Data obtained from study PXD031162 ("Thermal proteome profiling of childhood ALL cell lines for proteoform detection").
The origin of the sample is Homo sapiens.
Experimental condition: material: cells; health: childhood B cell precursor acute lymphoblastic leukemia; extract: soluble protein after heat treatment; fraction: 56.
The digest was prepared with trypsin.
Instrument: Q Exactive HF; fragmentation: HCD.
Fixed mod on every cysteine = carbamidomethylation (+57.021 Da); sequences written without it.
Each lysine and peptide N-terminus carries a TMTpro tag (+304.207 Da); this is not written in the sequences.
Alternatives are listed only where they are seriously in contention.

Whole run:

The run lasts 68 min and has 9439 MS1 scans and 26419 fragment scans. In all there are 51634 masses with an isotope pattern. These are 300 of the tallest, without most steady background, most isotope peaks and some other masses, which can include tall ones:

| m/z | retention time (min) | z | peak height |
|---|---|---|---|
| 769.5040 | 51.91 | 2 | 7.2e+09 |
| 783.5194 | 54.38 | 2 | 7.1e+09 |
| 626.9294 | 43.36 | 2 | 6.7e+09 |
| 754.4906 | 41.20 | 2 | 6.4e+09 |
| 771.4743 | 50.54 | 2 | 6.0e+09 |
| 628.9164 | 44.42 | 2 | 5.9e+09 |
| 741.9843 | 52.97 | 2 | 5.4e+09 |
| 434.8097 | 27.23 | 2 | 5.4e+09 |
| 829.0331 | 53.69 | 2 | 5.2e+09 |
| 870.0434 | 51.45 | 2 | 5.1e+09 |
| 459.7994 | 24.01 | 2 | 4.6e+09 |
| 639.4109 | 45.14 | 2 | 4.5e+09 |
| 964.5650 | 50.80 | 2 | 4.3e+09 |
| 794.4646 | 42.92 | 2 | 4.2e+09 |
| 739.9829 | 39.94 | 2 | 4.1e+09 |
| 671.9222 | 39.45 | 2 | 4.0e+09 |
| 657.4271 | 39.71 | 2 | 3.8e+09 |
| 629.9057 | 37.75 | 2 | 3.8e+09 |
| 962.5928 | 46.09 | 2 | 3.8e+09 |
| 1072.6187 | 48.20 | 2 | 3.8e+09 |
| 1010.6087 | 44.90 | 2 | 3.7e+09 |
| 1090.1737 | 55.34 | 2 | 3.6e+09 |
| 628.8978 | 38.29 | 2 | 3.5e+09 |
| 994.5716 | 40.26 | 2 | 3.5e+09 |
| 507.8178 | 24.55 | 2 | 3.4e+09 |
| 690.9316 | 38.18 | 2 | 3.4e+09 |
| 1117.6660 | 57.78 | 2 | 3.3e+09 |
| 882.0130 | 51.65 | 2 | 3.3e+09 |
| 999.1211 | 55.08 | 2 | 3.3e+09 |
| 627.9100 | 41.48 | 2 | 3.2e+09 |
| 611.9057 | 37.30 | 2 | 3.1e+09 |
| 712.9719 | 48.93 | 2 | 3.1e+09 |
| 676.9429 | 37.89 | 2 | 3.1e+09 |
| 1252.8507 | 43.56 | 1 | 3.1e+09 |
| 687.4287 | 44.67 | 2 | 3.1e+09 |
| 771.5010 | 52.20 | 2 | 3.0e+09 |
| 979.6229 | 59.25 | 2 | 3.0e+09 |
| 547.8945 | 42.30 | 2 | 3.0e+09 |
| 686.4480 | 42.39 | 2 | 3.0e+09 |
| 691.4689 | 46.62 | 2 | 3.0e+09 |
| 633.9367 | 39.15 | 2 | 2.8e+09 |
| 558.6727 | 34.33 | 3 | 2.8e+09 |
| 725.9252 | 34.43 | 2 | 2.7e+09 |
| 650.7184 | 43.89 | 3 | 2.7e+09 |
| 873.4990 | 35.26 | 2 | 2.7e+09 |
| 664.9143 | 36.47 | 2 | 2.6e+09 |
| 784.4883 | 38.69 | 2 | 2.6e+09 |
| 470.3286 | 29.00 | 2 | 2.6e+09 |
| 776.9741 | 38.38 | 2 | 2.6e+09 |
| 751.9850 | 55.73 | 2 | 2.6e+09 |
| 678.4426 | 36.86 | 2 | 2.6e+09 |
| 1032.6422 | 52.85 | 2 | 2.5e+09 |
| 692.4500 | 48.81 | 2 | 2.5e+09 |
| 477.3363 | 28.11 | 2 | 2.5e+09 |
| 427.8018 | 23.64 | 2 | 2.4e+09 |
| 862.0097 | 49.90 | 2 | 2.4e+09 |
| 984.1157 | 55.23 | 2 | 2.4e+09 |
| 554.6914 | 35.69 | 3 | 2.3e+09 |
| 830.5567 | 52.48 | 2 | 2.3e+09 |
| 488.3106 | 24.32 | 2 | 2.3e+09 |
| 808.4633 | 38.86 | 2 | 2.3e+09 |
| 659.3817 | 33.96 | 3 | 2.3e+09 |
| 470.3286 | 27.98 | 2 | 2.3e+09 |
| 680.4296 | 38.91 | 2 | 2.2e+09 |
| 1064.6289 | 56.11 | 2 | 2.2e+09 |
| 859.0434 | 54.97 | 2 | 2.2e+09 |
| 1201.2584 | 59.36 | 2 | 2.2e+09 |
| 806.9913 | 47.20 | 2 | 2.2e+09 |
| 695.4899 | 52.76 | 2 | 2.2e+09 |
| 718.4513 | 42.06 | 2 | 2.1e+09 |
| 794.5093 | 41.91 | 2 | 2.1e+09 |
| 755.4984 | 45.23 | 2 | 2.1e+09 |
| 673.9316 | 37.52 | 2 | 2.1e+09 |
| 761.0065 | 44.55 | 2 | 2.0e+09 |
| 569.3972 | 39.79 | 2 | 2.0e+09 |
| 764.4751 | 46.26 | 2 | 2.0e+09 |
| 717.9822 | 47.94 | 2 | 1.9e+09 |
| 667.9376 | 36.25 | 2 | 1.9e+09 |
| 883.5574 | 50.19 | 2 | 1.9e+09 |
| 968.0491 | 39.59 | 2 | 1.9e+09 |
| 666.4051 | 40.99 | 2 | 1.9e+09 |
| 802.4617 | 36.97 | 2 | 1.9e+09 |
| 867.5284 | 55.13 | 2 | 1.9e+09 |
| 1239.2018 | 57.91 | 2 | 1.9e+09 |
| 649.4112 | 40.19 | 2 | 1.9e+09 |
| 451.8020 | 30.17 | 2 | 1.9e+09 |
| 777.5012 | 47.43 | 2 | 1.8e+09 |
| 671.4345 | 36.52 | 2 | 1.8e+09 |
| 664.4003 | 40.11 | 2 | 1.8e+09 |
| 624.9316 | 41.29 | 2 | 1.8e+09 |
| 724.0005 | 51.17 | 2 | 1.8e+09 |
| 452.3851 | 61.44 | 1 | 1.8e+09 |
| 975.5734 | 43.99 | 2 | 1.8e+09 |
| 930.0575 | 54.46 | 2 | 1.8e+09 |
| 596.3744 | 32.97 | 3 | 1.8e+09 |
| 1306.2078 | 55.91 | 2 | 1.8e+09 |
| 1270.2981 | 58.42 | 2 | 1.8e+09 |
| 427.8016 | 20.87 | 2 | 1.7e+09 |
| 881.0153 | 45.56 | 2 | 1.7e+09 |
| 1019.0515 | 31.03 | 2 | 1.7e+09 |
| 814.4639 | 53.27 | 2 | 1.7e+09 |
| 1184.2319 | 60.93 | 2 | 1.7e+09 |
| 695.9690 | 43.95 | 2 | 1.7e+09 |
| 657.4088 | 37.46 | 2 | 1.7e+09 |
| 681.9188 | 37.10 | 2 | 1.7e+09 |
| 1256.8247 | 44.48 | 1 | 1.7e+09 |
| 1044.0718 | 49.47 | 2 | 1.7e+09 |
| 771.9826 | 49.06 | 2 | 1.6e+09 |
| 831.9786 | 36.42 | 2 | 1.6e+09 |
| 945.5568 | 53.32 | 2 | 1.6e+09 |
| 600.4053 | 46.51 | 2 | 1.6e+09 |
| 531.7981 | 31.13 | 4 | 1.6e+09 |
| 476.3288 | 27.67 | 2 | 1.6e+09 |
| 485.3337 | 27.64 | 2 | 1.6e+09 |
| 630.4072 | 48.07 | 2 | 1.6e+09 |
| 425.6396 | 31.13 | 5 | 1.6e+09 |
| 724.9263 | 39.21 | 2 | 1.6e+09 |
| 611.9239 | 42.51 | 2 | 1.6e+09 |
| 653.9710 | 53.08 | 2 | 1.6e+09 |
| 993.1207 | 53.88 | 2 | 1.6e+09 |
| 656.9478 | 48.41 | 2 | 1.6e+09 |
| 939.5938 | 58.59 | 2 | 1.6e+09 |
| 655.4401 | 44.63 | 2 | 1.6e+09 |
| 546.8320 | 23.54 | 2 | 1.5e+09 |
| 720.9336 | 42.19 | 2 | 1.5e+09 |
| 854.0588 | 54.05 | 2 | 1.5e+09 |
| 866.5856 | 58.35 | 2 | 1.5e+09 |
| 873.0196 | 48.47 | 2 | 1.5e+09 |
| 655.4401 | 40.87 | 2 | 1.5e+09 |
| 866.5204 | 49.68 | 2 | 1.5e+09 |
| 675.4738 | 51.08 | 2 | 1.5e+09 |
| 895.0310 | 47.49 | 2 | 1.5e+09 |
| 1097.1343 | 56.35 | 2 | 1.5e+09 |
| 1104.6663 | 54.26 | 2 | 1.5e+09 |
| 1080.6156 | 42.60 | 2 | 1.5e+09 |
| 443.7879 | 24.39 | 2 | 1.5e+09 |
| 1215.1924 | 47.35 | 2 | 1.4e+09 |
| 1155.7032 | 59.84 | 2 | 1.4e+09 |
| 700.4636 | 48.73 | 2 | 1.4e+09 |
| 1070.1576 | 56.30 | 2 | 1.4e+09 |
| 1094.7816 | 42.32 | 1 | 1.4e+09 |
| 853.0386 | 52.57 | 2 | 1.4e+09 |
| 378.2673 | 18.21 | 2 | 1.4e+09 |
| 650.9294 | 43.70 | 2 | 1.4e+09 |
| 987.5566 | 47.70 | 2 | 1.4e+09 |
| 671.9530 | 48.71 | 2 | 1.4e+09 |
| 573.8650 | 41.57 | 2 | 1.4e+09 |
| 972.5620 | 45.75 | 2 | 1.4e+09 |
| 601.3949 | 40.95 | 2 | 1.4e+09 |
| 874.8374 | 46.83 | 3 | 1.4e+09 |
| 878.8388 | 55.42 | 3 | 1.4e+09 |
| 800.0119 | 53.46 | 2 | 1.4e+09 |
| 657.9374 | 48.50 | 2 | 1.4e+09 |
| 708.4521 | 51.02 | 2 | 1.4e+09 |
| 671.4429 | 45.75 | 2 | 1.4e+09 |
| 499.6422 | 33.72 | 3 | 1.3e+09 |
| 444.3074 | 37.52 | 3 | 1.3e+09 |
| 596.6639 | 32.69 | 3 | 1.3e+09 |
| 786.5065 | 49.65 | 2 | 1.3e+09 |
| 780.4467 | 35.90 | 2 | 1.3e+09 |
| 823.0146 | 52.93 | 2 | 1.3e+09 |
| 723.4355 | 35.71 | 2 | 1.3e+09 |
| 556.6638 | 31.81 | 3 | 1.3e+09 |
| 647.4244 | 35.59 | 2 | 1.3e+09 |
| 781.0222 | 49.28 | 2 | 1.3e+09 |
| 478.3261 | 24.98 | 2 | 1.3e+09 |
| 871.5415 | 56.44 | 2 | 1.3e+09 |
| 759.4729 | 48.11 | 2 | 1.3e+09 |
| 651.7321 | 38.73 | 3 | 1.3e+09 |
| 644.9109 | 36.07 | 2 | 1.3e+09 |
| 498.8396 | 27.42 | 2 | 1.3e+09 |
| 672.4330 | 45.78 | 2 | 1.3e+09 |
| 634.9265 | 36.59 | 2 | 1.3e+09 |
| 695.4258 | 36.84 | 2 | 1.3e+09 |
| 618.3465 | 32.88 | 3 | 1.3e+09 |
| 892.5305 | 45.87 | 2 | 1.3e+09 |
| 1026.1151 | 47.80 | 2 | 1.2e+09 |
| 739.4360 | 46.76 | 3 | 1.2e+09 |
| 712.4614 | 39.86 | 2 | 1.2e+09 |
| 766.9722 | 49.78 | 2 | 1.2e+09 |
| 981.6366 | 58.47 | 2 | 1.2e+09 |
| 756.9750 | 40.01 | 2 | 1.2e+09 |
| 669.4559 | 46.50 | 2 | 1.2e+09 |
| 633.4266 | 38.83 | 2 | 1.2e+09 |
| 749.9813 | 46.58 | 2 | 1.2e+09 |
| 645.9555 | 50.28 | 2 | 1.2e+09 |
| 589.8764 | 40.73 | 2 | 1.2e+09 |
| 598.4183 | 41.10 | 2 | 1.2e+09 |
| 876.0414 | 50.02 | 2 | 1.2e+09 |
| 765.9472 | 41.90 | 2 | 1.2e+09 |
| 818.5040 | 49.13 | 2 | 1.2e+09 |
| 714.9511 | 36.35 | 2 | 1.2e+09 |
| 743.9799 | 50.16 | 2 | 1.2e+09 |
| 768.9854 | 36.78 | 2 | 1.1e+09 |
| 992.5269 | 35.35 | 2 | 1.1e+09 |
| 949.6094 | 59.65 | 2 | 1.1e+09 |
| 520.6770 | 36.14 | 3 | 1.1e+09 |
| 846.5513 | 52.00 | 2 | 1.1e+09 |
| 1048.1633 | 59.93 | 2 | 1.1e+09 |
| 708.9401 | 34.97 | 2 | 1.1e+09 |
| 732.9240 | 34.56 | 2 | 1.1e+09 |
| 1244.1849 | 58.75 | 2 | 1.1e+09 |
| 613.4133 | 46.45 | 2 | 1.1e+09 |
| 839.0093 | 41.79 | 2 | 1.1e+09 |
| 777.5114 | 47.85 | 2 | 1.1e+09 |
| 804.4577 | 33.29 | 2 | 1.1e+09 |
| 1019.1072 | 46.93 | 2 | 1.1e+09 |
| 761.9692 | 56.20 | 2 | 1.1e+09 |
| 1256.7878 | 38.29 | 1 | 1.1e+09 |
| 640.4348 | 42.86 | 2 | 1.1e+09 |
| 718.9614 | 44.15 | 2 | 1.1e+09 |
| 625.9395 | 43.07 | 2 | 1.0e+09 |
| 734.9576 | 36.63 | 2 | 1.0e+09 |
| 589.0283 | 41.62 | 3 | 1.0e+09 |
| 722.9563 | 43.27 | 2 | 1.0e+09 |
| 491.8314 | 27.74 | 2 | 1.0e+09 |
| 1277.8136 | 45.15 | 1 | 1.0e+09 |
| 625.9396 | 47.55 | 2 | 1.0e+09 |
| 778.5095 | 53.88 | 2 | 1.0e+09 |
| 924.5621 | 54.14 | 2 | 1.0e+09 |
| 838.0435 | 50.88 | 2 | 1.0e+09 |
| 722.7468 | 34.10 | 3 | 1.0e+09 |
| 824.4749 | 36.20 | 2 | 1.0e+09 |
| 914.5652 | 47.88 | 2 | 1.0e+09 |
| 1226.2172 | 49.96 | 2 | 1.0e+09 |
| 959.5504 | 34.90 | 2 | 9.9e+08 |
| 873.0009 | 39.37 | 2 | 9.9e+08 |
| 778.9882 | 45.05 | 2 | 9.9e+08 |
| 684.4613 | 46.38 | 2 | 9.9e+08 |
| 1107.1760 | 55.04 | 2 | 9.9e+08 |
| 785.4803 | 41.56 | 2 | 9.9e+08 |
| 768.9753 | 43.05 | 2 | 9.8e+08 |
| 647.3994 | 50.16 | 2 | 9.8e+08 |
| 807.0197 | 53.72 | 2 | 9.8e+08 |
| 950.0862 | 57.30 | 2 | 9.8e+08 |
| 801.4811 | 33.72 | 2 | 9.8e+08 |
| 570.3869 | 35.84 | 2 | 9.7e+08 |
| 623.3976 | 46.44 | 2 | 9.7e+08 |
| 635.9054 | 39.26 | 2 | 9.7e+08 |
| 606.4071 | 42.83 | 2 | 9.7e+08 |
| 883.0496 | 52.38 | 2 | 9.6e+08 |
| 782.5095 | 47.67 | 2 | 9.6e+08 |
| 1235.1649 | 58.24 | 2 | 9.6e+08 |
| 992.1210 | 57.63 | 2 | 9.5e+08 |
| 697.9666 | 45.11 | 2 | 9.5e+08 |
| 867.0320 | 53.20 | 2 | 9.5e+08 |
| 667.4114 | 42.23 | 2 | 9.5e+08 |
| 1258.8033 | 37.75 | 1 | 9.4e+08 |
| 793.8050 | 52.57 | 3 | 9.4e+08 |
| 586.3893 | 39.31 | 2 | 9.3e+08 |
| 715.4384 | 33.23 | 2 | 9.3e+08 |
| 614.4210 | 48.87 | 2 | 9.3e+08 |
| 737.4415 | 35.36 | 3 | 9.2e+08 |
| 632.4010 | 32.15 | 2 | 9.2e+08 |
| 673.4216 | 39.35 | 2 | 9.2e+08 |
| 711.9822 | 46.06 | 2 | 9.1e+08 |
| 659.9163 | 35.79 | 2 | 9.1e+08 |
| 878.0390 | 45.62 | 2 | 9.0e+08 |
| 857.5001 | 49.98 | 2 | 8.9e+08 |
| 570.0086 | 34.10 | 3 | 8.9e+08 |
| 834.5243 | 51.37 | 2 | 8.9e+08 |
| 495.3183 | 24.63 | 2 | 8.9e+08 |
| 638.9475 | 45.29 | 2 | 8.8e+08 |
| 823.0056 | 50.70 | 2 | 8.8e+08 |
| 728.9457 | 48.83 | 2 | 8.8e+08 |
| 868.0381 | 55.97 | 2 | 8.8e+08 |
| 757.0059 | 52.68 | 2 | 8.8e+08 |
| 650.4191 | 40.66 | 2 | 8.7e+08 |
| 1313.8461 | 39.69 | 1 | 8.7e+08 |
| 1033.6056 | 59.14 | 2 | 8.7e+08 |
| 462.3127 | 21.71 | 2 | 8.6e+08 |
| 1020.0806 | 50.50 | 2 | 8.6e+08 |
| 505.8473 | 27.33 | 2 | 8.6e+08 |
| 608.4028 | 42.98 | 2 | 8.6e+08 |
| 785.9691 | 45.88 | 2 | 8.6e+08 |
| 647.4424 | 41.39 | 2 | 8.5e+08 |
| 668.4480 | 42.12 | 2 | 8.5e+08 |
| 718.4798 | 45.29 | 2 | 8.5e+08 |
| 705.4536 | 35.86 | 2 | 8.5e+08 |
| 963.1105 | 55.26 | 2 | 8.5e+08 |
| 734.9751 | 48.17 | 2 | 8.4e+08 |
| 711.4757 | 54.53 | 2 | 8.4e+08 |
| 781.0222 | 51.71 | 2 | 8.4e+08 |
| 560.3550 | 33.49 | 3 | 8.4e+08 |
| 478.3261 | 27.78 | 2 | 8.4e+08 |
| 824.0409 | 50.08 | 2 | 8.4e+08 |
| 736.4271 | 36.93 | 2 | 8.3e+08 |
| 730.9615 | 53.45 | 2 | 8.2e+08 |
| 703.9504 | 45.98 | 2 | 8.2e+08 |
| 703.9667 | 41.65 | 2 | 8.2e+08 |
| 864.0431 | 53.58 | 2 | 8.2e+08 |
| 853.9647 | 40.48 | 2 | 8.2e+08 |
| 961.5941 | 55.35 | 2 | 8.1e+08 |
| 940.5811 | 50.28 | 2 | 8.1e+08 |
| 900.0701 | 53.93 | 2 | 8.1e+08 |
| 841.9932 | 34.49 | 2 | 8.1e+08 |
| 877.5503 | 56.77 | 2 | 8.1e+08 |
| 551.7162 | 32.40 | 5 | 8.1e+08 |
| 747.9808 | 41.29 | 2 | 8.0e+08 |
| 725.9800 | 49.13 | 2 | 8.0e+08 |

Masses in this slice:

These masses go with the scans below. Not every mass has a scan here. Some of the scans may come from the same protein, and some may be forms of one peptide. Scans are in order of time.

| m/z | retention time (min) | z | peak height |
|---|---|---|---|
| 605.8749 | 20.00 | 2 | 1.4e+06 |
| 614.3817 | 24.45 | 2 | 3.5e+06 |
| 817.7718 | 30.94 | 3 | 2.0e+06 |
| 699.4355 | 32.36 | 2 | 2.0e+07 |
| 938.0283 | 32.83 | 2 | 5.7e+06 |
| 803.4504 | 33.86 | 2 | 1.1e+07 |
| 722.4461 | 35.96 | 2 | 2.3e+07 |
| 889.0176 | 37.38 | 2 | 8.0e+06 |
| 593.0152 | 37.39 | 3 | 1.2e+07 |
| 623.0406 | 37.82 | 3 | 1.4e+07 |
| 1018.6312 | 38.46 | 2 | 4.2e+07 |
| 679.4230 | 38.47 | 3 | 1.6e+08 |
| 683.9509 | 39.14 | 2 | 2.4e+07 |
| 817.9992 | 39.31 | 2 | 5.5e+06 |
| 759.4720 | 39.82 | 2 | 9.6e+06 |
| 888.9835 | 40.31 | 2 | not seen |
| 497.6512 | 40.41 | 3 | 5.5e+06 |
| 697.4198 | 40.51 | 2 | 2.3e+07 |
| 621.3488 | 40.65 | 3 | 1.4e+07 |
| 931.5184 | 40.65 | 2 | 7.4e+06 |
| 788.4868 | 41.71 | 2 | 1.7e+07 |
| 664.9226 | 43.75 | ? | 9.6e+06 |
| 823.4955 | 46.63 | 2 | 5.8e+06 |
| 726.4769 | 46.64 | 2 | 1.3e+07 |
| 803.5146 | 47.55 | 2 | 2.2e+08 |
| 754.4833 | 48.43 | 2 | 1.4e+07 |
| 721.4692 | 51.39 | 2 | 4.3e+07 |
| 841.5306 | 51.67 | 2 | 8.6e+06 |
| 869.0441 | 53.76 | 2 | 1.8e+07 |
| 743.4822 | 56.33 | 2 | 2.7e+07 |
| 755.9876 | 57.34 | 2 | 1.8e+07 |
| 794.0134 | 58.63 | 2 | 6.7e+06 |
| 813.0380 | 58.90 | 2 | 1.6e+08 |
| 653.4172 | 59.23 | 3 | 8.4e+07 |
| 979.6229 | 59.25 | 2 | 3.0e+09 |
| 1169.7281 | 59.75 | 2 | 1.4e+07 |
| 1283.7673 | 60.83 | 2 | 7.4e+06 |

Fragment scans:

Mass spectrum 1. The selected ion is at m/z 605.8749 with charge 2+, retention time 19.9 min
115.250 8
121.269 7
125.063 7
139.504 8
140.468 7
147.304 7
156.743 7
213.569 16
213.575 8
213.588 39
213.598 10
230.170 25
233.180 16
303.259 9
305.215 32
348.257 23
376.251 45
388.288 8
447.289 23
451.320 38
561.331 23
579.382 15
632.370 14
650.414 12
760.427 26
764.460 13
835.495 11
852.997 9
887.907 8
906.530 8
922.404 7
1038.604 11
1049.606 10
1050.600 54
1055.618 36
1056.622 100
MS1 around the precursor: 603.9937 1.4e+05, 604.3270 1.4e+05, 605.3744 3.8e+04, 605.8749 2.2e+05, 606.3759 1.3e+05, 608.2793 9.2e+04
Peak identities: intact tag 305.215 | a1 348.257 | b1 376.251 | b2 447.289 | y1 451.320 | b3 561.331 | y3 579.382 | b4 632.370 | y4 650.414 | b6 760.427 | y5 764.460 | y6 835.495
Peptide: AANAAGK
Estimated confidence: confident
Runners-up: none found

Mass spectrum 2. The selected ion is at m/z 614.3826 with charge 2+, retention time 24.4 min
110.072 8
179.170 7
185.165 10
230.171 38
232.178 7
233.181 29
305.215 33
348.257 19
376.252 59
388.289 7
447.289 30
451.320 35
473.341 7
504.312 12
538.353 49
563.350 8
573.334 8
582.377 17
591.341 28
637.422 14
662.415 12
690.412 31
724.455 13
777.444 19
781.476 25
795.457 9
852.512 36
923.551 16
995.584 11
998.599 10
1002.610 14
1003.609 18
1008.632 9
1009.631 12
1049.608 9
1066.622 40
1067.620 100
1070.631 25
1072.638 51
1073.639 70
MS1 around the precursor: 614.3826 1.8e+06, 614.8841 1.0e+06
Peak identities: intact tag 305.215 | a1 348.257 | b1 376.252 | b2 447.289 | y1 451.320 | b3 504.312 | y2 538.353 | a4 563.350 | b4-18 573.334 | b4 591.341 | y3 637.422 | a5 662.415 | b5 690.412 | y4 724.455 | b6 777.444 | y5 781.476 | y6 852.512
Peptide: AAGSVSK
Estimated confidence: confident
Runners-up: none found

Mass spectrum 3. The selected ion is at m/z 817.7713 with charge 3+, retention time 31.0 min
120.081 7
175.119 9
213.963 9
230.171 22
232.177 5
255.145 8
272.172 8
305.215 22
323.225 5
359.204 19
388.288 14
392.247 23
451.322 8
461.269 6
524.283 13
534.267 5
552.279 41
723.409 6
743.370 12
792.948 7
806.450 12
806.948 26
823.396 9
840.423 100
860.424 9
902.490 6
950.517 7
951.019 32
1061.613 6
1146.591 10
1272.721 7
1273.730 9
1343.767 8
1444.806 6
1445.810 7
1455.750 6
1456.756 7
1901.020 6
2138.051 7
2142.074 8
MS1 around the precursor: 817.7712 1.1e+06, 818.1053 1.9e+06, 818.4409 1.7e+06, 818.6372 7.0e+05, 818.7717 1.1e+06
Peak identities: imm F 120.081 | y1 175.119 | y2-17 255.145 | y2 272.172 | intact tag 305.215 | y3 359.204 | b1 392.247 | a2 524.283 | b2-18 534.267 | b2 552.279 | y7 743.370 | b9(2+) 806.450 | y8-17 823.396 | y8 840.423 | b5 860.424 | y15(2+) 950.517 | y9 1272.721 | y9 M+1 1273.730 | y10 1343.767 | y11 1444.806 | y11 M+1 1445.810
Peptide: SCPPNFTAKPPASESPR
Estimated confidence: confident
Runners-up: none found

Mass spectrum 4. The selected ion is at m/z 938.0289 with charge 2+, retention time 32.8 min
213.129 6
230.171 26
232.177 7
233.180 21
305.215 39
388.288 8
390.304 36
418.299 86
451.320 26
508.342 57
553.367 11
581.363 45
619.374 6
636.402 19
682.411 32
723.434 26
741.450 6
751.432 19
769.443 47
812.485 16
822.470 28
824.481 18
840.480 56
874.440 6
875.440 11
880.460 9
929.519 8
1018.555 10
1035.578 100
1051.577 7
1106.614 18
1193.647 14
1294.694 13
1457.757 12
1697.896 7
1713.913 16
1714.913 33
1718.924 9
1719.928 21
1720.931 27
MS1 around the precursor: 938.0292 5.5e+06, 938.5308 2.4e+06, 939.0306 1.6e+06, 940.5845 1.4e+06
Peak identities: intact tag 305.215 | a1 390.304 | b1 418.299 | y1 451.320 | y2 508.342 | a2 553.367 | b2 581.363 | y3-17 619.374 | y3 636.402 | b3 682.411 | y4 723.434 | a4 741.450 | b4-18 751.432 | b4 769.443 | a5 812.485 | b5-18 822.470 | y5 824.481 | b5 840.480 | precursor-17(2+) 929.519 | y7-17 1018.555 | y7 1035.578 | b7 1051.577 | y8 1106.614 | y9 1193.647 | y10 1294.694 | y11 1457.757
Peptide: LYTSAPNTSQGK
Estimated confidence: confident
Runners-up: none found

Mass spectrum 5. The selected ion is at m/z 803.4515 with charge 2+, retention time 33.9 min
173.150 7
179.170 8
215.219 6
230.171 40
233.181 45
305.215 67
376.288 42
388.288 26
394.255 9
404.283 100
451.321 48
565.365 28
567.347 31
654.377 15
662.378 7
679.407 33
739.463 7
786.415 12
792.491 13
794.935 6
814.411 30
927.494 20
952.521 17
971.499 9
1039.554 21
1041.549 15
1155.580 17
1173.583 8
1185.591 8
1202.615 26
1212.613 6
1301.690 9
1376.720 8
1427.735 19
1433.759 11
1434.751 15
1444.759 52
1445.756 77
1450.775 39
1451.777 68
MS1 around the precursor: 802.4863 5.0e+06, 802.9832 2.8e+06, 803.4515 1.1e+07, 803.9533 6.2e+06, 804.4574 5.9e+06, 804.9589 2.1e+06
Peak identities: intact tag 305.215 | a1 376.288 | b1 404.283 | y1 451.321 | y2 565.365 | b2 567.347 | b3 654.377 | y3-17 662.378 | y3 679.407 | a4 786.415 | y4 792.491 | precursor-17(2+) 794.935 | b4 814.411 | b5 927.494 | y5 952.521 | y6 1039.554 | b7 1155.580 | y7-17 1185.591 | y7 1202.615
Peptide: VYSCLNNK
Estimated confidence: confident
Runners-up: none found

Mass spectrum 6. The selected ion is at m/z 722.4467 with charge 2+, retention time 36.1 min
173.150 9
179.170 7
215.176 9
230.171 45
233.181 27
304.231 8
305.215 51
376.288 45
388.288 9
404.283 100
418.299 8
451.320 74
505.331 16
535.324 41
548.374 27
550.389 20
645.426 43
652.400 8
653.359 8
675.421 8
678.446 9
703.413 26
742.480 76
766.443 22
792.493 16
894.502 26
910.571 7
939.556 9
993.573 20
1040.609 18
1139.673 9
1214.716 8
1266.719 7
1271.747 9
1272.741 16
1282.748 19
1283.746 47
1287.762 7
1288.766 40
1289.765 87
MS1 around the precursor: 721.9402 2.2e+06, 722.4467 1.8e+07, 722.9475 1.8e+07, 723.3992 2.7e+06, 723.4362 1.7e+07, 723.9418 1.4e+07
Peak identities: intact tag 305.215 | a1 376.288 | b1 404.283 | y1 451.320 | b2 505.331 | y2 550.389 | b3 652.400 | y3 678.446 | b4 766.443 | y4 792.493 | b5 894.502 | y5 939.556 | b6 993.573 | y6 1040.609
Peptide: VTFNQVK
Estimated confidence: confident
Runners-up: none found

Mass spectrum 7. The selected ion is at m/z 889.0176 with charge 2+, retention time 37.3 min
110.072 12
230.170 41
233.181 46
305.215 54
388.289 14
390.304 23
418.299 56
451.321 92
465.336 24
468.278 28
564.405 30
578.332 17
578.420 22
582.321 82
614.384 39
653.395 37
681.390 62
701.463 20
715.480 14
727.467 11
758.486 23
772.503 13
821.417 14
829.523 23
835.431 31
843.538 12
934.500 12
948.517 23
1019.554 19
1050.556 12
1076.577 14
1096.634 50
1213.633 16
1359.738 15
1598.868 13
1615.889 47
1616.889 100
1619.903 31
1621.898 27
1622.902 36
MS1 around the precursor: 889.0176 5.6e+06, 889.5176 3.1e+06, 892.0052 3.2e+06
Peak identities: intact tag 305.215 | y1 451.321 | b1 468.278 | b2 582.321 | y2 614.384 | a3 653.395 | b3 681.390 | y3 727.467 | b7 1050.556 | y7 1096.634
Peptide: YNVPNSAIYK
Estimated confidence: fairly confident
Runners-up: none found

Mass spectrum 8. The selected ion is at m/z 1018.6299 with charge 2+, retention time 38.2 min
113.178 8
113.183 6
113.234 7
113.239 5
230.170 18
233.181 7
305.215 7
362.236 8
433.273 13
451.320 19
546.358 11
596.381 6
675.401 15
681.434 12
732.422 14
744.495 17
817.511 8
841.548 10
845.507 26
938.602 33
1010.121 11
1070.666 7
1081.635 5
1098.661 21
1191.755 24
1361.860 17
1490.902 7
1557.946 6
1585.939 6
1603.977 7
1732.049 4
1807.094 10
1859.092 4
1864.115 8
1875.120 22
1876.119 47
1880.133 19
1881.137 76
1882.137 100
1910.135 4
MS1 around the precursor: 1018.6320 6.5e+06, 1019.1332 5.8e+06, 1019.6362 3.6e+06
Peak identities: intact tag 305.215 | b1 362.236 | b2 433.273 | y1 451.320 | b3 546.358 | y8(2+) 596.381 | b4 675.401 | y10(2+) 681.434 | b5 732.422 | y4 744.495 | a6 817.511 | y5 841.548 | b6 845.507 | y6 938.602 | precursor-17(2+) 1010.121 | a8 1070.666 | b8-17 1081.635 | b8 1098.661 | y8 1191.755 | y10 1361.860 | y11 1490.902 | a13 1557.946 | b13 1585.939 | y12 1603.977
Peptide: GALEGLPRPPPPVK
Estimated confidence: confident
Runners-up: none found

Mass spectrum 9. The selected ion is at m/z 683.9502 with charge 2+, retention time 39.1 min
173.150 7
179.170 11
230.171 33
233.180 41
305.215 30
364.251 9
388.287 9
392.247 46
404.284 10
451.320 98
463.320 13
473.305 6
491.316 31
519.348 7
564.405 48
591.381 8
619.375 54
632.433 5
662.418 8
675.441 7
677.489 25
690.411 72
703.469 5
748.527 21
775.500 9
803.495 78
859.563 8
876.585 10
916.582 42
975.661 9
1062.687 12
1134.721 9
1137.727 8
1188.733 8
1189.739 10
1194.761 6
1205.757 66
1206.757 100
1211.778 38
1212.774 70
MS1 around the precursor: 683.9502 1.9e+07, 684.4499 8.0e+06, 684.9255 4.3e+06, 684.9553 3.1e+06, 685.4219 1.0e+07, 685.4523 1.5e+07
Peak identities: intact tag 305.215 | a1 364.251 | b1 392.247 | y1 451.320 | a2 463.320 | b2-18 473.305 | b2 491.316 | y2 564.405 | a3 591.381 | b3 619.375 | a4 662.418 | precursor-17(2+) 675.441 | y3 677.489 | b4 690.411 | y4 748.527 | a5 775.500 | b5 803.495 | y5-17 859.563 | y5 876.585 | b6 916.582 | y6 975.661
Peptide: SVQALIK
Estimated confidence: confident
Runners-up: none found

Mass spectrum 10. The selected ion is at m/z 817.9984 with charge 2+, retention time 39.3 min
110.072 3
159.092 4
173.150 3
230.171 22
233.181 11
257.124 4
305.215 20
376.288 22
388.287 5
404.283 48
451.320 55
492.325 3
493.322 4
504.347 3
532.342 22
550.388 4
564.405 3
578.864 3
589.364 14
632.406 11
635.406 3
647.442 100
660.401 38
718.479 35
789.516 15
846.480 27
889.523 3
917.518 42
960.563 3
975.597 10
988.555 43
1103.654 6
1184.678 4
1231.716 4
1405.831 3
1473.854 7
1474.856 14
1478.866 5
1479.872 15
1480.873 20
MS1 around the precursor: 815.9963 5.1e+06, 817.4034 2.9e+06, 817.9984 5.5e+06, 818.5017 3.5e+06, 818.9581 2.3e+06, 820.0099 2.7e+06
Peak identities: imm W 159.092 | internal QGA 257.124 | intact tag 305.215 | a1 376.288 | b1 404.283 | y1 451.320 | a2 504.347 | b2 532.342 | y2 550.388 | b3 589.364 | a4 632.406 | y3 647.442 | b4 660.401 | y4 718.479 | y5 789.516 | b5 846.480 | a6 889.523 | b6 917.518 | a7 960.563 | y6 975.597 | b7 988.555 | y8 1103.654 | b9 1184.678 | y9 1231.716
Peptide: VQGAWAAPVK
Estimated confidence: confident
Runners-up: none found

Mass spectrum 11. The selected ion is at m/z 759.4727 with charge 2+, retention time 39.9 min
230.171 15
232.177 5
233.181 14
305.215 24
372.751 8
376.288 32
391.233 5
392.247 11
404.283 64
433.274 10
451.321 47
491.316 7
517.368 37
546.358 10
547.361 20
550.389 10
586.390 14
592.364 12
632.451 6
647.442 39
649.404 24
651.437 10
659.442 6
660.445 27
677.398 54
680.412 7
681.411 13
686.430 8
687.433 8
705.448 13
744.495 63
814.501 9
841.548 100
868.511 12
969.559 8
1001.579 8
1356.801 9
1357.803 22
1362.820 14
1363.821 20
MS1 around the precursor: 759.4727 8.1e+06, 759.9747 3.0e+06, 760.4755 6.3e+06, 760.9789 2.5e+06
Peak identities: intact tag 305.215 | y4(2+) 372.751 | a1 376.288 | internal PPPV 391.233 | b1 404.283 | y1 451.321 | b2 517.368 | y2 550.389 | y3 647.442 | a3 649.404 | b3 677.398 | y4 744.495 | y5 841.548 | y6 1001.579
Peptide: VLCPPPVK
Estimated confidence: confident
Runners-up: none found

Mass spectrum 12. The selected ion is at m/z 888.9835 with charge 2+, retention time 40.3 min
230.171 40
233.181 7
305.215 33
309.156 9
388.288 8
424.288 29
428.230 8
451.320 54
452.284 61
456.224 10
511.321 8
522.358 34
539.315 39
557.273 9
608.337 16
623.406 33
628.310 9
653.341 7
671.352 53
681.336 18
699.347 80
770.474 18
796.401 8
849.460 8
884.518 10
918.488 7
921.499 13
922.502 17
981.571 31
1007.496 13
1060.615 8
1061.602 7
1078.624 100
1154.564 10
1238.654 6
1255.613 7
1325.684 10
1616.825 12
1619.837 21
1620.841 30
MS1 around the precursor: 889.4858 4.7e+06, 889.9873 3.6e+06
Peak identities: intact tag 305.215 | internal PPN 309.156 | a1 424.288 | y1 451.320 | b1 452.284 | internal PPNF 456.224 | a2 511.321 | y2 522.358 | b2 539.315 | internal PPNFT 557.273 | y3 623.406 | internal PPNFTA 628.310 | a3 671.352 | b3-18 681.336 | b3 699.347 | y4 770.474 | b4 796.401 | y5 884.518 | y6 981.571 | b6 1007.496 | y7-18 1060.615 | y7-17 1061.602 | y7 1078.624 | b7 1154.564 | y8 1238.654 | b8 1255.613 | y9 1325.684
Peptide: FSCPPNFTAK
Estimated confidence: confident
Runners-up: none found

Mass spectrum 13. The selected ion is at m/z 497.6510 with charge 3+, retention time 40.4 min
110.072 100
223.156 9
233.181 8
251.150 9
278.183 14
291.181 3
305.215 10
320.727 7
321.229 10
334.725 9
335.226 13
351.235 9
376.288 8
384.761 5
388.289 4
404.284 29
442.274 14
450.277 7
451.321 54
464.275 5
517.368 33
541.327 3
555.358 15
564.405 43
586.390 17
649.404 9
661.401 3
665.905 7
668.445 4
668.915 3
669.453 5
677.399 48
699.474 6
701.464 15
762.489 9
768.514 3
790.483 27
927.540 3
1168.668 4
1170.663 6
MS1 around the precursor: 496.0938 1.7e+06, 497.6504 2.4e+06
Peak identities: imm H 110.072 | internal LH-28 223.156 | internal LH 251.150 | intact tag 305.215 | y3(2+) 351.235 | a1 376.288 | b1 404.284 | y1 451.321 | b5(2+) 464.275 | b2 517.368 | y2 564.405 | a3 649.404 | b3 677.399 | y3 701.464 | a4 762.489 | b4 790.483 | b5 927.540
Peptide: VLCLHLK
Estimated confidence: confident
Runners-up: none found

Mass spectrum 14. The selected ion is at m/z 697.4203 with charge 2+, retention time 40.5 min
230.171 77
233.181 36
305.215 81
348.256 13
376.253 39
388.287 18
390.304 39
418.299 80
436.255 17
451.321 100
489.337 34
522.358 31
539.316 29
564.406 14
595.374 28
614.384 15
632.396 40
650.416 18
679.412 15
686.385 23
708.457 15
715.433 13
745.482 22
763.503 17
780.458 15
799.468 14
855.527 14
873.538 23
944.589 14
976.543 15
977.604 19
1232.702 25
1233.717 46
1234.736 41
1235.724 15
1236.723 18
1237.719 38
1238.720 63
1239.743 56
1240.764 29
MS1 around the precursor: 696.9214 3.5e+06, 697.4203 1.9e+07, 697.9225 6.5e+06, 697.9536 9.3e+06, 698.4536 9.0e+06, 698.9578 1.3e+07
Peak identities: intact tag 305.215 | a1 348.256 | b1 376.253 | y1 451.321 | b2 539.316 | y3 595.374 | b3 686.385 | y4 708.457 | b4 799.468 | y5 855.527
Peptide: AYFLGSK
Estimated confidence: fairly confident
Runners-up: none found

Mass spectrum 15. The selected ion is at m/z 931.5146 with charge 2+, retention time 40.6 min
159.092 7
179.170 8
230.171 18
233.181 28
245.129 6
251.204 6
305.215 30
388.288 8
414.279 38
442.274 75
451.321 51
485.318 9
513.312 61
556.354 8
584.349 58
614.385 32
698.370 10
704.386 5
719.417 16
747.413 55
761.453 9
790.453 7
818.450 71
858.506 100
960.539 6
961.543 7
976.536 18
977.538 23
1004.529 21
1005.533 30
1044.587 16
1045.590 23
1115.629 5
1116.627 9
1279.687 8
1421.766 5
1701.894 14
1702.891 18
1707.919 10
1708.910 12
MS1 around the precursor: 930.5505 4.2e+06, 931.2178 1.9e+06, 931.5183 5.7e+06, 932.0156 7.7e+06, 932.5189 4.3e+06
Peak identities: imm W 159.092 | internal PF 245.129 | intact tag 305.215 | a1 414.279 | b1 442.274 | y1 451.321 | a2 485.318 | b2 513.312 | a3 556.354 | b3 584.349 | y2 614.385 | a4 719.417 | b4 747.413 | y3 761.453 | a5 790.453 | b5 818.450 | y4 858.506 | a6 976.536 | b6 1004.529 | y5 1044.587 | y6 1115.629
Peptide: HAAYAWPFYK
Estimated confidence: confident
Runners-up: none found

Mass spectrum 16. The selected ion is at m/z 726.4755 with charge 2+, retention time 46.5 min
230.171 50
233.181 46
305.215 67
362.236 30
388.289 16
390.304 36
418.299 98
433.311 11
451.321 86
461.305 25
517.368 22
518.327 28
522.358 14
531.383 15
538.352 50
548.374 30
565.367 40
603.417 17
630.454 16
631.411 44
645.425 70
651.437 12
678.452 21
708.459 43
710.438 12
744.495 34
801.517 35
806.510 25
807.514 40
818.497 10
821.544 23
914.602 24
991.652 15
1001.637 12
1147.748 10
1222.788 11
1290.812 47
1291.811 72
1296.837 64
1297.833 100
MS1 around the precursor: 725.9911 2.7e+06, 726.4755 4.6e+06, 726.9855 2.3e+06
Peak identities: intact tag 305.215 | b1 362.236 | a2 433.311 | y1 451.321 | b2 461.305 | b3 518.327 | y2 538.352 | a4 603.417 | b4 631.411 | y3 651.437 | y4 708.459 | b5 744.495 | b6 801.517 | y5 821.544 | b7 914.602 | y7 991.652 | b8 1001.637
Peptide: GVGLLGISK
Estimated confidence: confident
Runners-up: none found

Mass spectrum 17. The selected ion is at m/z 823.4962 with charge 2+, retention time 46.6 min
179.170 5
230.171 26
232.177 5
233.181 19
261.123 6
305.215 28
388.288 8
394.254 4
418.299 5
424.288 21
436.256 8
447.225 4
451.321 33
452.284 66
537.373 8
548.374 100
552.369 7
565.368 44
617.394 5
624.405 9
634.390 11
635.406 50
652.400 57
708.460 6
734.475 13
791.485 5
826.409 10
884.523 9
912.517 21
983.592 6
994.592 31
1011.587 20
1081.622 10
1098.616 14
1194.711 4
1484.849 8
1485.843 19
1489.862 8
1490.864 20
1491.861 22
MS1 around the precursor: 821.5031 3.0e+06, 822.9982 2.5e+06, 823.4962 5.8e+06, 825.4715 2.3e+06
Peak identities: internal PY 261.123 | intact tag 305.215 | a1 424.288 | internal SPYV 447.225 | y1 451.321 | b1 452.284 | a2 537.373 | y2 548.374 | b2 565.368 | y3-18 617.394 | a3 624.405 | b3-18 634.390 | y3 635.406 | b3 652.400 | y4 734.475 | a5 884.523 | b5 912.517 | a6 983.592 | y6 994.592 | b6 1011.587 | y7 1081.622 | b7 1098.616 | y8 1194.711
Peptide: FLSPYVSPK
Estimated confidence: confident
Runners-up: none found

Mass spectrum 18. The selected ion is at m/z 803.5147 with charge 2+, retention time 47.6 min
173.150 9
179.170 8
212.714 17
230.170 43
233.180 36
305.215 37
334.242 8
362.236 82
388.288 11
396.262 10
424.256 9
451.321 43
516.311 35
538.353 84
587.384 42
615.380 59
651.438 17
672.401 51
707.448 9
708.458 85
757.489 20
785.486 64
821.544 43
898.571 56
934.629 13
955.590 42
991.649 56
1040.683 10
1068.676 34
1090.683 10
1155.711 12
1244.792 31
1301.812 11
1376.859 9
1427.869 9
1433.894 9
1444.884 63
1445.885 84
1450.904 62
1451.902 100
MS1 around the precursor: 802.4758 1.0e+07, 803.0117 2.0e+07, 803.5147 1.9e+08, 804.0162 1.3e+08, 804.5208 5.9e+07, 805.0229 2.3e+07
Against scan 16, this peptide measures about 154.08 Da heavier. Recurring here: scan 16's b1, y1, y2, y3, y4, y5 and y7. Shifted by that mass: scan 16's b2 to 615.380 (b4 here), b3 to 672.401 (b5 here), b4 to 785.486 (b6 here), b5 to 898.571 (b7 here), b6 to 955.590 (b8 here).
Peak identities: intact tag 305.215 | a1 334.242 | b1 362.236 | internal PGVGL 424.256 | y1 451.321 | b3 516.311 | y2 538.353 | a4 587.384 | b4 615.380 | y3 651.438 | b5 672.401 | y4 708.458 | a6 757.489 | b6 785.486 | y5 821.544 | b7 898.571 | y6 934.629 | b8 955.590 | y7 991.649 | a9 1040.683 | b9 1068.676 | b10 1155.711 | y10 1244.792
Peptide: GPGVGLLGISK
Estimated confidence: confident
Runners-up: none found

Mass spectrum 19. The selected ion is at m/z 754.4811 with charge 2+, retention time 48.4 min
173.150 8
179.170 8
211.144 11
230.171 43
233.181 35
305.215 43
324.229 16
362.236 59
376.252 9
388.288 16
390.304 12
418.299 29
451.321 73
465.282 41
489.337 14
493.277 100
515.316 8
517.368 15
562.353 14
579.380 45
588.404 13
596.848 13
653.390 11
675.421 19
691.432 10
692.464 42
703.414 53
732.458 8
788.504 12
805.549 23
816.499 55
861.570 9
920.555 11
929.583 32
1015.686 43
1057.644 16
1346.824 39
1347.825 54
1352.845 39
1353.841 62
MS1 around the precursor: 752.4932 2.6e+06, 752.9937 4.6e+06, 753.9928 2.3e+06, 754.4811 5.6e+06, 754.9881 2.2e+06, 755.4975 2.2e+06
Peak identities: internal PL 211.144 | intact tag 305.215 | internal PLL 324.229 | b1 362.236 | y1 451.321 | a2 465.282 | b2 493.277 | y2-17 562.353 | y2 579.380 | a4 675.421 | y3 692.464 | b4 703.414 | a5 788.504 | y4 805.549 | b5 816.499 | b6 929.583 | y6 1015.686 | b7 1057.644
Peptide: GMPLLLQK
Estimated confidence: confident
Runners-up: none found

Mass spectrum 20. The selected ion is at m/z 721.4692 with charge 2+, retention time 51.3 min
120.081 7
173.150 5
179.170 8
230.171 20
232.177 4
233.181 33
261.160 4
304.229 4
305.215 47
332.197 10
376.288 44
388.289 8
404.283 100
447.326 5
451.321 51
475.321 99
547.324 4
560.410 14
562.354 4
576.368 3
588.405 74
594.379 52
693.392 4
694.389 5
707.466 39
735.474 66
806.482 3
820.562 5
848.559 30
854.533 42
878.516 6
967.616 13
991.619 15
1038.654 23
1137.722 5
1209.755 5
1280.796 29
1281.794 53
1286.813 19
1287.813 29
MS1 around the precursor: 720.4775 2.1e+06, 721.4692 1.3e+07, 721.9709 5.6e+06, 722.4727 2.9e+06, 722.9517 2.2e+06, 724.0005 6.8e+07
Peak identities: imm F 120.081 | internal IF 261.160 | intact tag 305.215 | internal AIF 332.197 | a1 376.288 | b1 404.283 | a2 447.326 | y1 451.321 | b2 475.321 | a3 560.410 | y2-18 576.368 | b3 588.405 | y2 594.379 | y3 707.466 | b4 735.474 | a5 820.562 | b5 848.559 | y4 854.533 | y5 967.616 | b6 991.619 | y6 1038.654
Peptide: VAIFIE(me)K
Estimated confidence: fairly confident
Runners-up: none found

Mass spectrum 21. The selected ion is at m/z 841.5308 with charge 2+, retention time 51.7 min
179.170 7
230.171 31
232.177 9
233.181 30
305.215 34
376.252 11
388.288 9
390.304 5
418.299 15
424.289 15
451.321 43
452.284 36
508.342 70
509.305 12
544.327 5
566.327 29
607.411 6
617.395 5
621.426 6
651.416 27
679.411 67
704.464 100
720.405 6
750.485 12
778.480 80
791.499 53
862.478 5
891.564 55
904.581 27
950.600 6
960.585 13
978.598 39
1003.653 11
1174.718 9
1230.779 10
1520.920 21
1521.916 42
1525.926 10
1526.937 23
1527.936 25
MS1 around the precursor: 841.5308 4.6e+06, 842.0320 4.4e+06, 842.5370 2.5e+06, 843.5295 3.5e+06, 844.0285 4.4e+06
Peak identities: intact tag 305.215 | a1 424.289 | y1 451.321 | b1 452.284 | y2 508.342 | b2 509.305 | b3 566.327 | y3 607.411 | a4 651.416 | b4 679.411 | y4 704.464 | a5 750.485 | b5 778.480 | y5 791.499 | b6 891.564 | y6 904.581 | a7 950.600 | b7-18 960.585 | b7 978.598 | y7 1003.653 | b9 1174.718 | y10 1230.779
Peptide: FGGLVLSPVGK
Estimated confidence: confident
Runners-up: none found

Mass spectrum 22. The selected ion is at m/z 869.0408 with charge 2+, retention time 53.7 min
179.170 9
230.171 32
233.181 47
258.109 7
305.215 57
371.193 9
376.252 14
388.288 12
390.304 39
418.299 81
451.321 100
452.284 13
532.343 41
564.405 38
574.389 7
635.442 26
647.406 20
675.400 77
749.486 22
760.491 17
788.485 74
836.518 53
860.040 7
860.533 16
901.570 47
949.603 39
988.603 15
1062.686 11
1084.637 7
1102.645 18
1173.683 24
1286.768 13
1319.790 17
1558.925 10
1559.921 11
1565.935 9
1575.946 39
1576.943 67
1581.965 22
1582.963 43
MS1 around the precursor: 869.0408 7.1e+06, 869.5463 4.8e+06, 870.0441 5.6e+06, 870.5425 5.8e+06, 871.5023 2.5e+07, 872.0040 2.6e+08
Peak identities: internal NE(me) 258.109 | intact tag 305.215 | internal NE(me)I 371.193 | a1 390.304 | b1 418.299 | y1 451.321 | b2 532.343 | y2 564.405 | y3 635.442 | a3 647.406 | b3 675.400 | y4 749.486 | a4 760.491 | b4 788.485 | y5 836.518 | precursor-18(2+) 860.040 | precursor-17(2+) 860.533 | b5 901.570 | y6 949.603 | b6 988.603 | y7 1062.686 | b7-18 1084.637 | b7 1102.645 | b8 1173.683 | b9 1286.768 | y9 1319.790
Peptide: INE(me)ILSNALK
Estimated confidence: fairly confident
Runners-up: none found

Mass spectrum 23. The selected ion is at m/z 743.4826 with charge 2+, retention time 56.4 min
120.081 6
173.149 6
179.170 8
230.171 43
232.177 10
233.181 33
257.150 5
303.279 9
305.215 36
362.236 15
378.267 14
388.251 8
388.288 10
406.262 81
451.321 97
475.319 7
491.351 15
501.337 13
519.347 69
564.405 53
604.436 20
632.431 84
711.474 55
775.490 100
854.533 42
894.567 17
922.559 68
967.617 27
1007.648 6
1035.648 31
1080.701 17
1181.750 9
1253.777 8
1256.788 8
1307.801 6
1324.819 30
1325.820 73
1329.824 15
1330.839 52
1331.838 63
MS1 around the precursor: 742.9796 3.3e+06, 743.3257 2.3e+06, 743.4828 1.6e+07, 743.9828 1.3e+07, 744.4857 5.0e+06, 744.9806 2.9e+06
Peak identities: imm F 120.081 | internal LE(me) 257.150 | intact tag 305.215 | a1 378.267 | b1 406.262 | y1 451.321 | a2 491.351 | b2-18 501.337 | b2 519.347 | y2 564.405 | a3 604.436 | b3 632.431 | y3 711.474 | b4 775.490 | y4 854.533 | a5 894.567 | b5 922.559 | y5 967.617 | a6 1007.648 | b6 1035.648 | y6 1080.701
Peptide: TLLE(me)FLK
Estimated confidence: fairly confident
Runners-up: none found

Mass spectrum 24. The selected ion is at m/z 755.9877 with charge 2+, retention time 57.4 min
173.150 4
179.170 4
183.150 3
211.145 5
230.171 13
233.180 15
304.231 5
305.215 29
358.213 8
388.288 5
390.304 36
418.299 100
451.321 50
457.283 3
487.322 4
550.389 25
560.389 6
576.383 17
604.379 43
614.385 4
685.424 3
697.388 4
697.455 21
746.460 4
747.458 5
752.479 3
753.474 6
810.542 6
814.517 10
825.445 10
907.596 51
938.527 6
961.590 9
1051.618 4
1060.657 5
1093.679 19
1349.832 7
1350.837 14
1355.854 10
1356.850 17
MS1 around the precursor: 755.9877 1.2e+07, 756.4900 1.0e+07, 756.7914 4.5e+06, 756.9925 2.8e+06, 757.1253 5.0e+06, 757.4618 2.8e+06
Peak identities: internal PL-28 183.150 | internal PL 211.145 | intact tag 305.215 | internal PLF 358.213 | a1 390.304 | b1 418.299 | y1 451.321 | internal PLFV 457.283 | y2 550.389 | a2 576.383 | b2 604.379 | y3 697.455 | y4 810.542 | b4 814.517 | y5 907.596 | b5 961.590 | b6 1060.657 | y6 1093.679
Peptide: LWPLFVK
Estimated confidence: confident
Runners-up: none found

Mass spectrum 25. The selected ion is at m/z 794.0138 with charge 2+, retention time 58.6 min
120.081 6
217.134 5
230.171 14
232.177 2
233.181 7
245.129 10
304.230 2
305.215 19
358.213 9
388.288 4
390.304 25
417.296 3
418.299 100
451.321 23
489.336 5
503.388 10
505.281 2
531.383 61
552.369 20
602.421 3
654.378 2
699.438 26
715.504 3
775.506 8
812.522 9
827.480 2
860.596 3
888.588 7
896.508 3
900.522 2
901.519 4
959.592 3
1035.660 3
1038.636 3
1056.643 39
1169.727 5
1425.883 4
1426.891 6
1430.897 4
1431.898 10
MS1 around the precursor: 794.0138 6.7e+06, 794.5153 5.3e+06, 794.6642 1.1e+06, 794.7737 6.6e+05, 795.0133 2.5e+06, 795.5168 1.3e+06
Peak identities: imm F 120.081 | internal PF-28 217.134 | internal PF 245.129 | intact tag 305.215 | internal IPF 358.213 | a1 390.304 | b1 418.299 | y1 451.321 | a2 503.388 | internal PFIF 505.281 | b2 531.383 | y2 552.369 | y3 699.438 | b4 775.506 | y4 812.522 | a5 860.596 | b5 888.588 | y5 959.592 | b6 1035.660 | y6-18 1038.636 | y6 1056.643 | y7 1169.727
Peptide: LIPFIFTK
Estimated confidence: confident
Runners-up: none found

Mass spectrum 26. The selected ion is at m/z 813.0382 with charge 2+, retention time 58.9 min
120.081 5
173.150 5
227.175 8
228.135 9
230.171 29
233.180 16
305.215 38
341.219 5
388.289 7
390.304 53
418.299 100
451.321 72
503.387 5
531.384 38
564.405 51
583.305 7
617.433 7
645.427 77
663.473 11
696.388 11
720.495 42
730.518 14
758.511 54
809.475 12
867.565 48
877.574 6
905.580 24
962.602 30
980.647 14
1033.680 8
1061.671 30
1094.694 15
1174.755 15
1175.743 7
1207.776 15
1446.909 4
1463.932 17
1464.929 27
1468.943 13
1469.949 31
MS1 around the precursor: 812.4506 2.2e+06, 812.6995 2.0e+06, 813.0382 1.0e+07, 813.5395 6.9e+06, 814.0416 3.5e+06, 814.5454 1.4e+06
Peak identities: imm F 120.081 | internal LN 228.135 | intact tag 305.215 | internal LNI 341.219 | a1 390.304 | b1 418.299 | y1 451.321 | a2 503.387 | b2 531.384 | y2 564.405 | a3 617.433 | b3 645.427 | y3 663.473 | y4 720.495 | a4 730.518 | b4 758.511 | y5 867.565 | b5 905.580 | b6 962.602 | y6 980.647 | a7 1033.680 | b7 1061.671 | y7 1094.694 | b8 1174.755 | y8 1207.776
Peptide: ILNIFGVIK
Estimated confidence: confident
Runners-up: none found

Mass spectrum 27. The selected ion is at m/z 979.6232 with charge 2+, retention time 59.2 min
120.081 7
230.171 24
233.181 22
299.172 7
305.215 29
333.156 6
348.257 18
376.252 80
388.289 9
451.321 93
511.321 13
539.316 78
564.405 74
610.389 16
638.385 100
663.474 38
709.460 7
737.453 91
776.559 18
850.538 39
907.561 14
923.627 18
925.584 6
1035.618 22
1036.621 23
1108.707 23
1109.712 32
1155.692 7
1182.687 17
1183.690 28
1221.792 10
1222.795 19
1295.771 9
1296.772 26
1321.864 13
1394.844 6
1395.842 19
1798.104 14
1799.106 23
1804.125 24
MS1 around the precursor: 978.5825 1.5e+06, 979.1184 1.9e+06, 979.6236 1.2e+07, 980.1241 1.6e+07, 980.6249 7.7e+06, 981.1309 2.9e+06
Peak identities: imm F 120.081 | internal LGQ 299.172 | intact tag 305.215 | internal GQF 333.156 | a1 348.257 | b1 376.252 | y1 451.321 | a2 511.321 | b2 539.316 | y2 564.405 | a3 610.389 | b3 638.385 | y3 663.474 | a4 709.460 | b4 737.453 | y4 776.559 | b5 850.538 | b6 907.561 | y5 923.627 | b7 1035.618 | b7 M+1 1036.621 | y7 1108.707 | b8 1182.687 | y8 1221.792 | b9 1295.771 | b10 1394.844
Peptide: AYVVLGQFLVLK
Estimated confidence: confident
Runners-up: none found

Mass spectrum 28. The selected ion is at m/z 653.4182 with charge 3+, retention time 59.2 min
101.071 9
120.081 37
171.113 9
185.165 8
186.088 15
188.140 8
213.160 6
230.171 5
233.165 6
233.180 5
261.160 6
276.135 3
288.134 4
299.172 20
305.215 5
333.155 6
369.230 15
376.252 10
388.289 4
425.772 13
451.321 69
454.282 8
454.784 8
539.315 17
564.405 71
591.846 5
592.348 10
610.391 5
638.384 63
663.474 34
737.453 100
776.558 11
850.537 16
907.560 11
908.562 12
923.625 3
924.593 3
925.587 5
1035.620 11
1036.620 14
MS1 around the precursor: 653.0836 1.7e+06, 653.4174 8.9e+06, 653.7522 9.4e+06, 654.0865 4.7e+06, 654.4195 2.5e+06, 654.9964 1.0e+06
Same neutral mass as scan 27, at another charge and at about the same time. The peaks in common include scan 27's b5, b6, b7, y1, y2, y3, y4 and y5.
Peak identities: imm Q 101.071 | imm F 120.081 | internal LG 171.113 | internal VL-28 185.165 | internal GQ 186.088 | internal VL 213.160 | internal FL-28 233.165 | internal FL 261.160 | internal QF 276.135 | internal LGQ 299.172 | intact tag 305.215 | internal GQF 333.155 | b1 376.252 | y1 451.321 | b2 539.315 | y2 564.405 | a3 610.391 | b3 638.384 | y3 663.474 | b4 737.453 | y4 776.558 | b5 850.537 | b6 907.560 | b6 M+1 908.562 | y5 923.625 | b7 1035.620
Peptide: AYVVLGQFLVLK
Estimated confidence: confident
Runners-up: none found

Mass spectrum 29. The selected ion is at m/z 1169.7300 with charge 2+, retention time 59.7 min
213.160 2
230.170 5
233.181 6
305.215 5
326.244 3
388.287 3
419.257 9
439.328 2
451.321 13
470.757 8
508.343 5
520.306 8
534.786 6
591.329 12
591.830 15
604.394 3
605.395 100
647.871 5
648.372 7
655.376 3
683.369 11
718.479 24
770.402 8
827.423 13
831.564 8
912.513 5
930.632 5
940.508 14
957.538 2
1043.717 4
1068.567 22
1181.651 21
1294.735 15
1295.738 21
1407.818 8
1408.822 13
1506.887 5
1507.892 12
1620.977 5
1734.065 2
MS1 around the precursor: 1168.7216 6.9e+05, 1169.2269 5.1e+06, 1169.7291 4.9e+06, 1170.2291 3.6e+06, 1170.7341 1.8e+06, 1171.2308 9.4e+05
Peak identities: internal IV 213.160 | intact tag 305.215 | internal IIV 326.244 | b1 419.257 | internal LIIV 439.328 | y1 451.321 | y2 508.343 | b2 520.306 | y3 605.395 | a3 655.376 | b3 683.369 | y4 718.479 | b4 770.402 | b5 827.423 | y5 831.564 | a6 912.513 | y6 930.632 | b6 940.508 | y7 1043.717 | b7 1068.567 | b8 1181.651 | b9 1294.735 | b9 M+1 1295.738 | b10 1407.818 | b10 M+1 1408.822 | b11 1506.887 | b11 M+1 1507.892
Peptide: NTYSGLQLIIVILPGK with an M+1 precursor
Estimated confidence: confident
Runners-up: none found

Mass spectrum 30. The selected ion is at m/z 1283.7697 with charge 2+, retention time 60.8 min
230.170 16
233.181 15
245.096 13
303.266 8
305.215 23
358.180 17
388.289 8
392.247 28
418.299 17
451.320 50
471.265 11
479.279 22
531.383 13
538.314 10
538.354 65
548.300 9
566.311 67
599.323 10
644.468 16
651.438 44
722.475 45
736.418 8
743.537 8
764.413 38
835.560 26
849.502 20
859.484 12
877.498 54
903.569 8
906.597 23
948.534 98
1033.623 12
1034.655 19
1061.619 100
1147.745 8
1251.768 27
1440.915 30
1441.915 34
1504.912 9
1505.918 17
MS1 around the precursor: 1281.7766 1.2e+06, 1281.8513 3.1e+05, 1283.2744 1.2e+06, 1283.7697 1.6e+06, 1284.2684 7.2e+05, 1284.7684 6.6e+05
Peak identities: internal PM(ox) 245.096 | intact tag 305.215 | internal LPM(ox) 358.180 | b1 392.247 | y1 451.320 | internal LPM(ox)L 471.265 | b2 479.279 | a3 538.314 | y2 538.354 | b3-18 548.300 | b3 566.311 | internal PM(ox)LLQ 599.323 | y3 651.438 | y4 722.475 | a5 736.418 | b5 764.413 | y5 835.560 | a6 849.502 | b6-18 859.484 | b6 877.498 | y6 906.597 | b7 948.534 | a8 1033.623 | y7 1034.655 | b8 1061.619 | y8 1147.745 | y11-64 1440.915 | y11-64 M+1 1441.915 | y11 1504.912 | y11 M+1 1505.918
Peptide: SSSPTIALPM(ox)LLQALALSK with an M+1 precursor
Estimated confidence: confident
Runners-up: none found

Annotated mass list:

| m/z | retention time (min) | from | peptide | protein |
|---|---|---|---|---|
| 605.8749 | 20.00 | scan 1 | AANAAGK | DNTTIP2 |
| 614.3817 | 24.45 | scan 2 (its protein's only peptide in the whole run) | AAGSVSK | FIS1 (rests on one peptide) |
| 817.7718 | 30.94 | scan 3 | SCPPNFTAKPPASESPR | POLR1G |
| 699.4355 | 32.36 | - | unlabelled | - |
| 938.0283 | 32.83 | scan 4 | LYTSAPNTSQGK | DNTTIP2 |
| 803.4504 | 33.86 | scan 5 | VYSCLNNK | RIF1 |
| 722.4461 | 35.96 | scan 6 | VTFNQVK | WARS1 |
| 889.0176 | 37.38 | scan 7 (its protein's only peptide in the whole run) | YNVPNSAIYK | PBRM1 (rests on one peptide) |
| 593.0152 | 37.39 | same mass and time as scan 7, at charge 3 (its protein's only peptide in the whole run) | YNVPNSAIYK | PBRM1 (rests on one peptide) |
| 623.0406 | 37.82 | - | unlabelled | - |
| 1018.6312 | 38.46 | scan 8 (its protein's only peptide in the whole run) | GALEGLPRPPPPVK | PM20D2 (rests on one peptide) |
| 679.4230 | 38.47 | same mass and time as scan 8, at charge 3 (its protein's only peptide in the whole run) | GALEGLPRPPPPVK | PM20D2 (rests on one peptide) |
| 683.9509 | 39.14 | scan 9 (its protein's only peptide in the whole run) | SVQALIK | STXBP2 (rests on one peptide) |
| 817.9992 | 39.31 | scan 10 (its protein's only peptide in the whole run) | VQGAWAAPVK | ALKBH3 (rests on one peptide) |
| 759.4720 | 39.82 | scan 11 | VLCPPPVK | RAC1 (or a close relative) |
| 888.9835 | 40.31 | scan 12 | FSCPPNFTAK | POLR1G |
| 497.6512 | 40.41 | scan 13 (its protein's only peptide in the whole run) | VLCLHLK | USP3 (rests on one peptide) |
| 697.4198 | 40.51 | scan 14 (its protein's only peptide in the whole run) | AYFLGSK | CD109 (rests on one peptide) |
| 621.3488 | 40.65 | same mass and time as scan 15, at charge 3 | HAAYAWPFYK | BRD4 (or a close relative) |
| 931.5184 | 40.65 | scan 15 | HAAYAWPFYK | BRD4 (or a close relative) |
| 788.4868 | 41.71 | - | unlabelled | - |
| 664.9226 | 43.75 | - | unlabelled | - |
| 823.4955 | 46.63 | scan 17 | FLSPYVSPK | TFRC |
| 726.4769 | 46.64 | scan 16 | GVGLLGISK | ACOT1 (or a close relative) |
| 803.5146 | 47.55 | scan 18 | GPGVGLLGISK | ACOT1 (or a close relative) |
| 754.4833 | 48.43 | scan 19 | GMPLLLQK | RIF1 |
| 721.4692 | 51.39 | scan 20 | VAIFIE(me)K | RCC2 |
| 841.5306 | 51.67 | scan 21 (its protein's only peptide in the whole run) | FGGLVLSPVGK | TSR3 (rests on one peptide) |
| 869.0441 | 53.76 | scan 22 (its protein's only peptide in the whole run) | INE(me)ILSNALK | HNRNPM (rests on one peptide) |
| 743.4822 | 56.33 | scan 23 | TLLE(me)FLK | EIF2B1 |
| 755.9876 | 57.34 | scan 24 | LWPLFVK | RIF1 |
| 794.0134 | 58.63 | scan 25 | LIPFIFTK | WARS1 |
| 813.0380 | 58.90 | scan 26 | ILNIFGVIK | TFRC |
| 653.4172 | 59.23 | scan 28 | AYVVLGQFLVLK | BANF1 |
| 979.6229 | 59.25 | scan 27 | AYVVLGQFLVLK | BANF1 |
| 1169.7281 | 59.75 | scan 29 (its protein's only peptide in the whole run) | NTYSGLQLIIVILPGK with an M+1 precursor | AGO1 (or a close relative) (rests on one peptide) |
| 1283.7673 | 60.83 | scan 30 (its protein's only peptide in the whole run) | SSSPTIALPM(ox)LLQALALSK with an M+1 precursor | ANAPC5 (rests on one peptide) |

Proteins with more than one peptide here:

- Scans 1 and 4: 2 peptides of Deoxynucleotidyltransferase terminal-interacting protein 2 (DNTTIP2, Q5QJE6). These scans cover residues 426-437 and 740-746 of its 756 residues.
- Scans 3 and 12: 2 peptides of DNA-directed RNA polymerase I subunit RPA34 (POLR1G, O15446). These scans cover residues 12-29 of its 510 residues.
- Scans 5, 19 and 24: 3 peptides of Telomere-associated protein RIF1 (RIF1, Q5UIP0). These scans cover residues 210-217, 252-258 and 877-884 of its 2472 residues.
- Scans 6 and 25: 2 peptides of Tryptophan--tRNA ligase, cytoplasmic (WARS1, P23381). These scans cover residues 174-181 and 258-264 of its 471 residues.
- Scans 16 and 18: 2 peptides of Acyl-coenzyme A thioesterase 1 (ACOT1, Q86TX2). These scans cover residues 223-233 of its 421 residues. Each could also come from a close relative.
- Scans 17 and 26: 2 peptides of Transferrin receptor protein 1 (TFRC, P02786). These scans cover residues 386-394 and 685-693 of its 760 residues.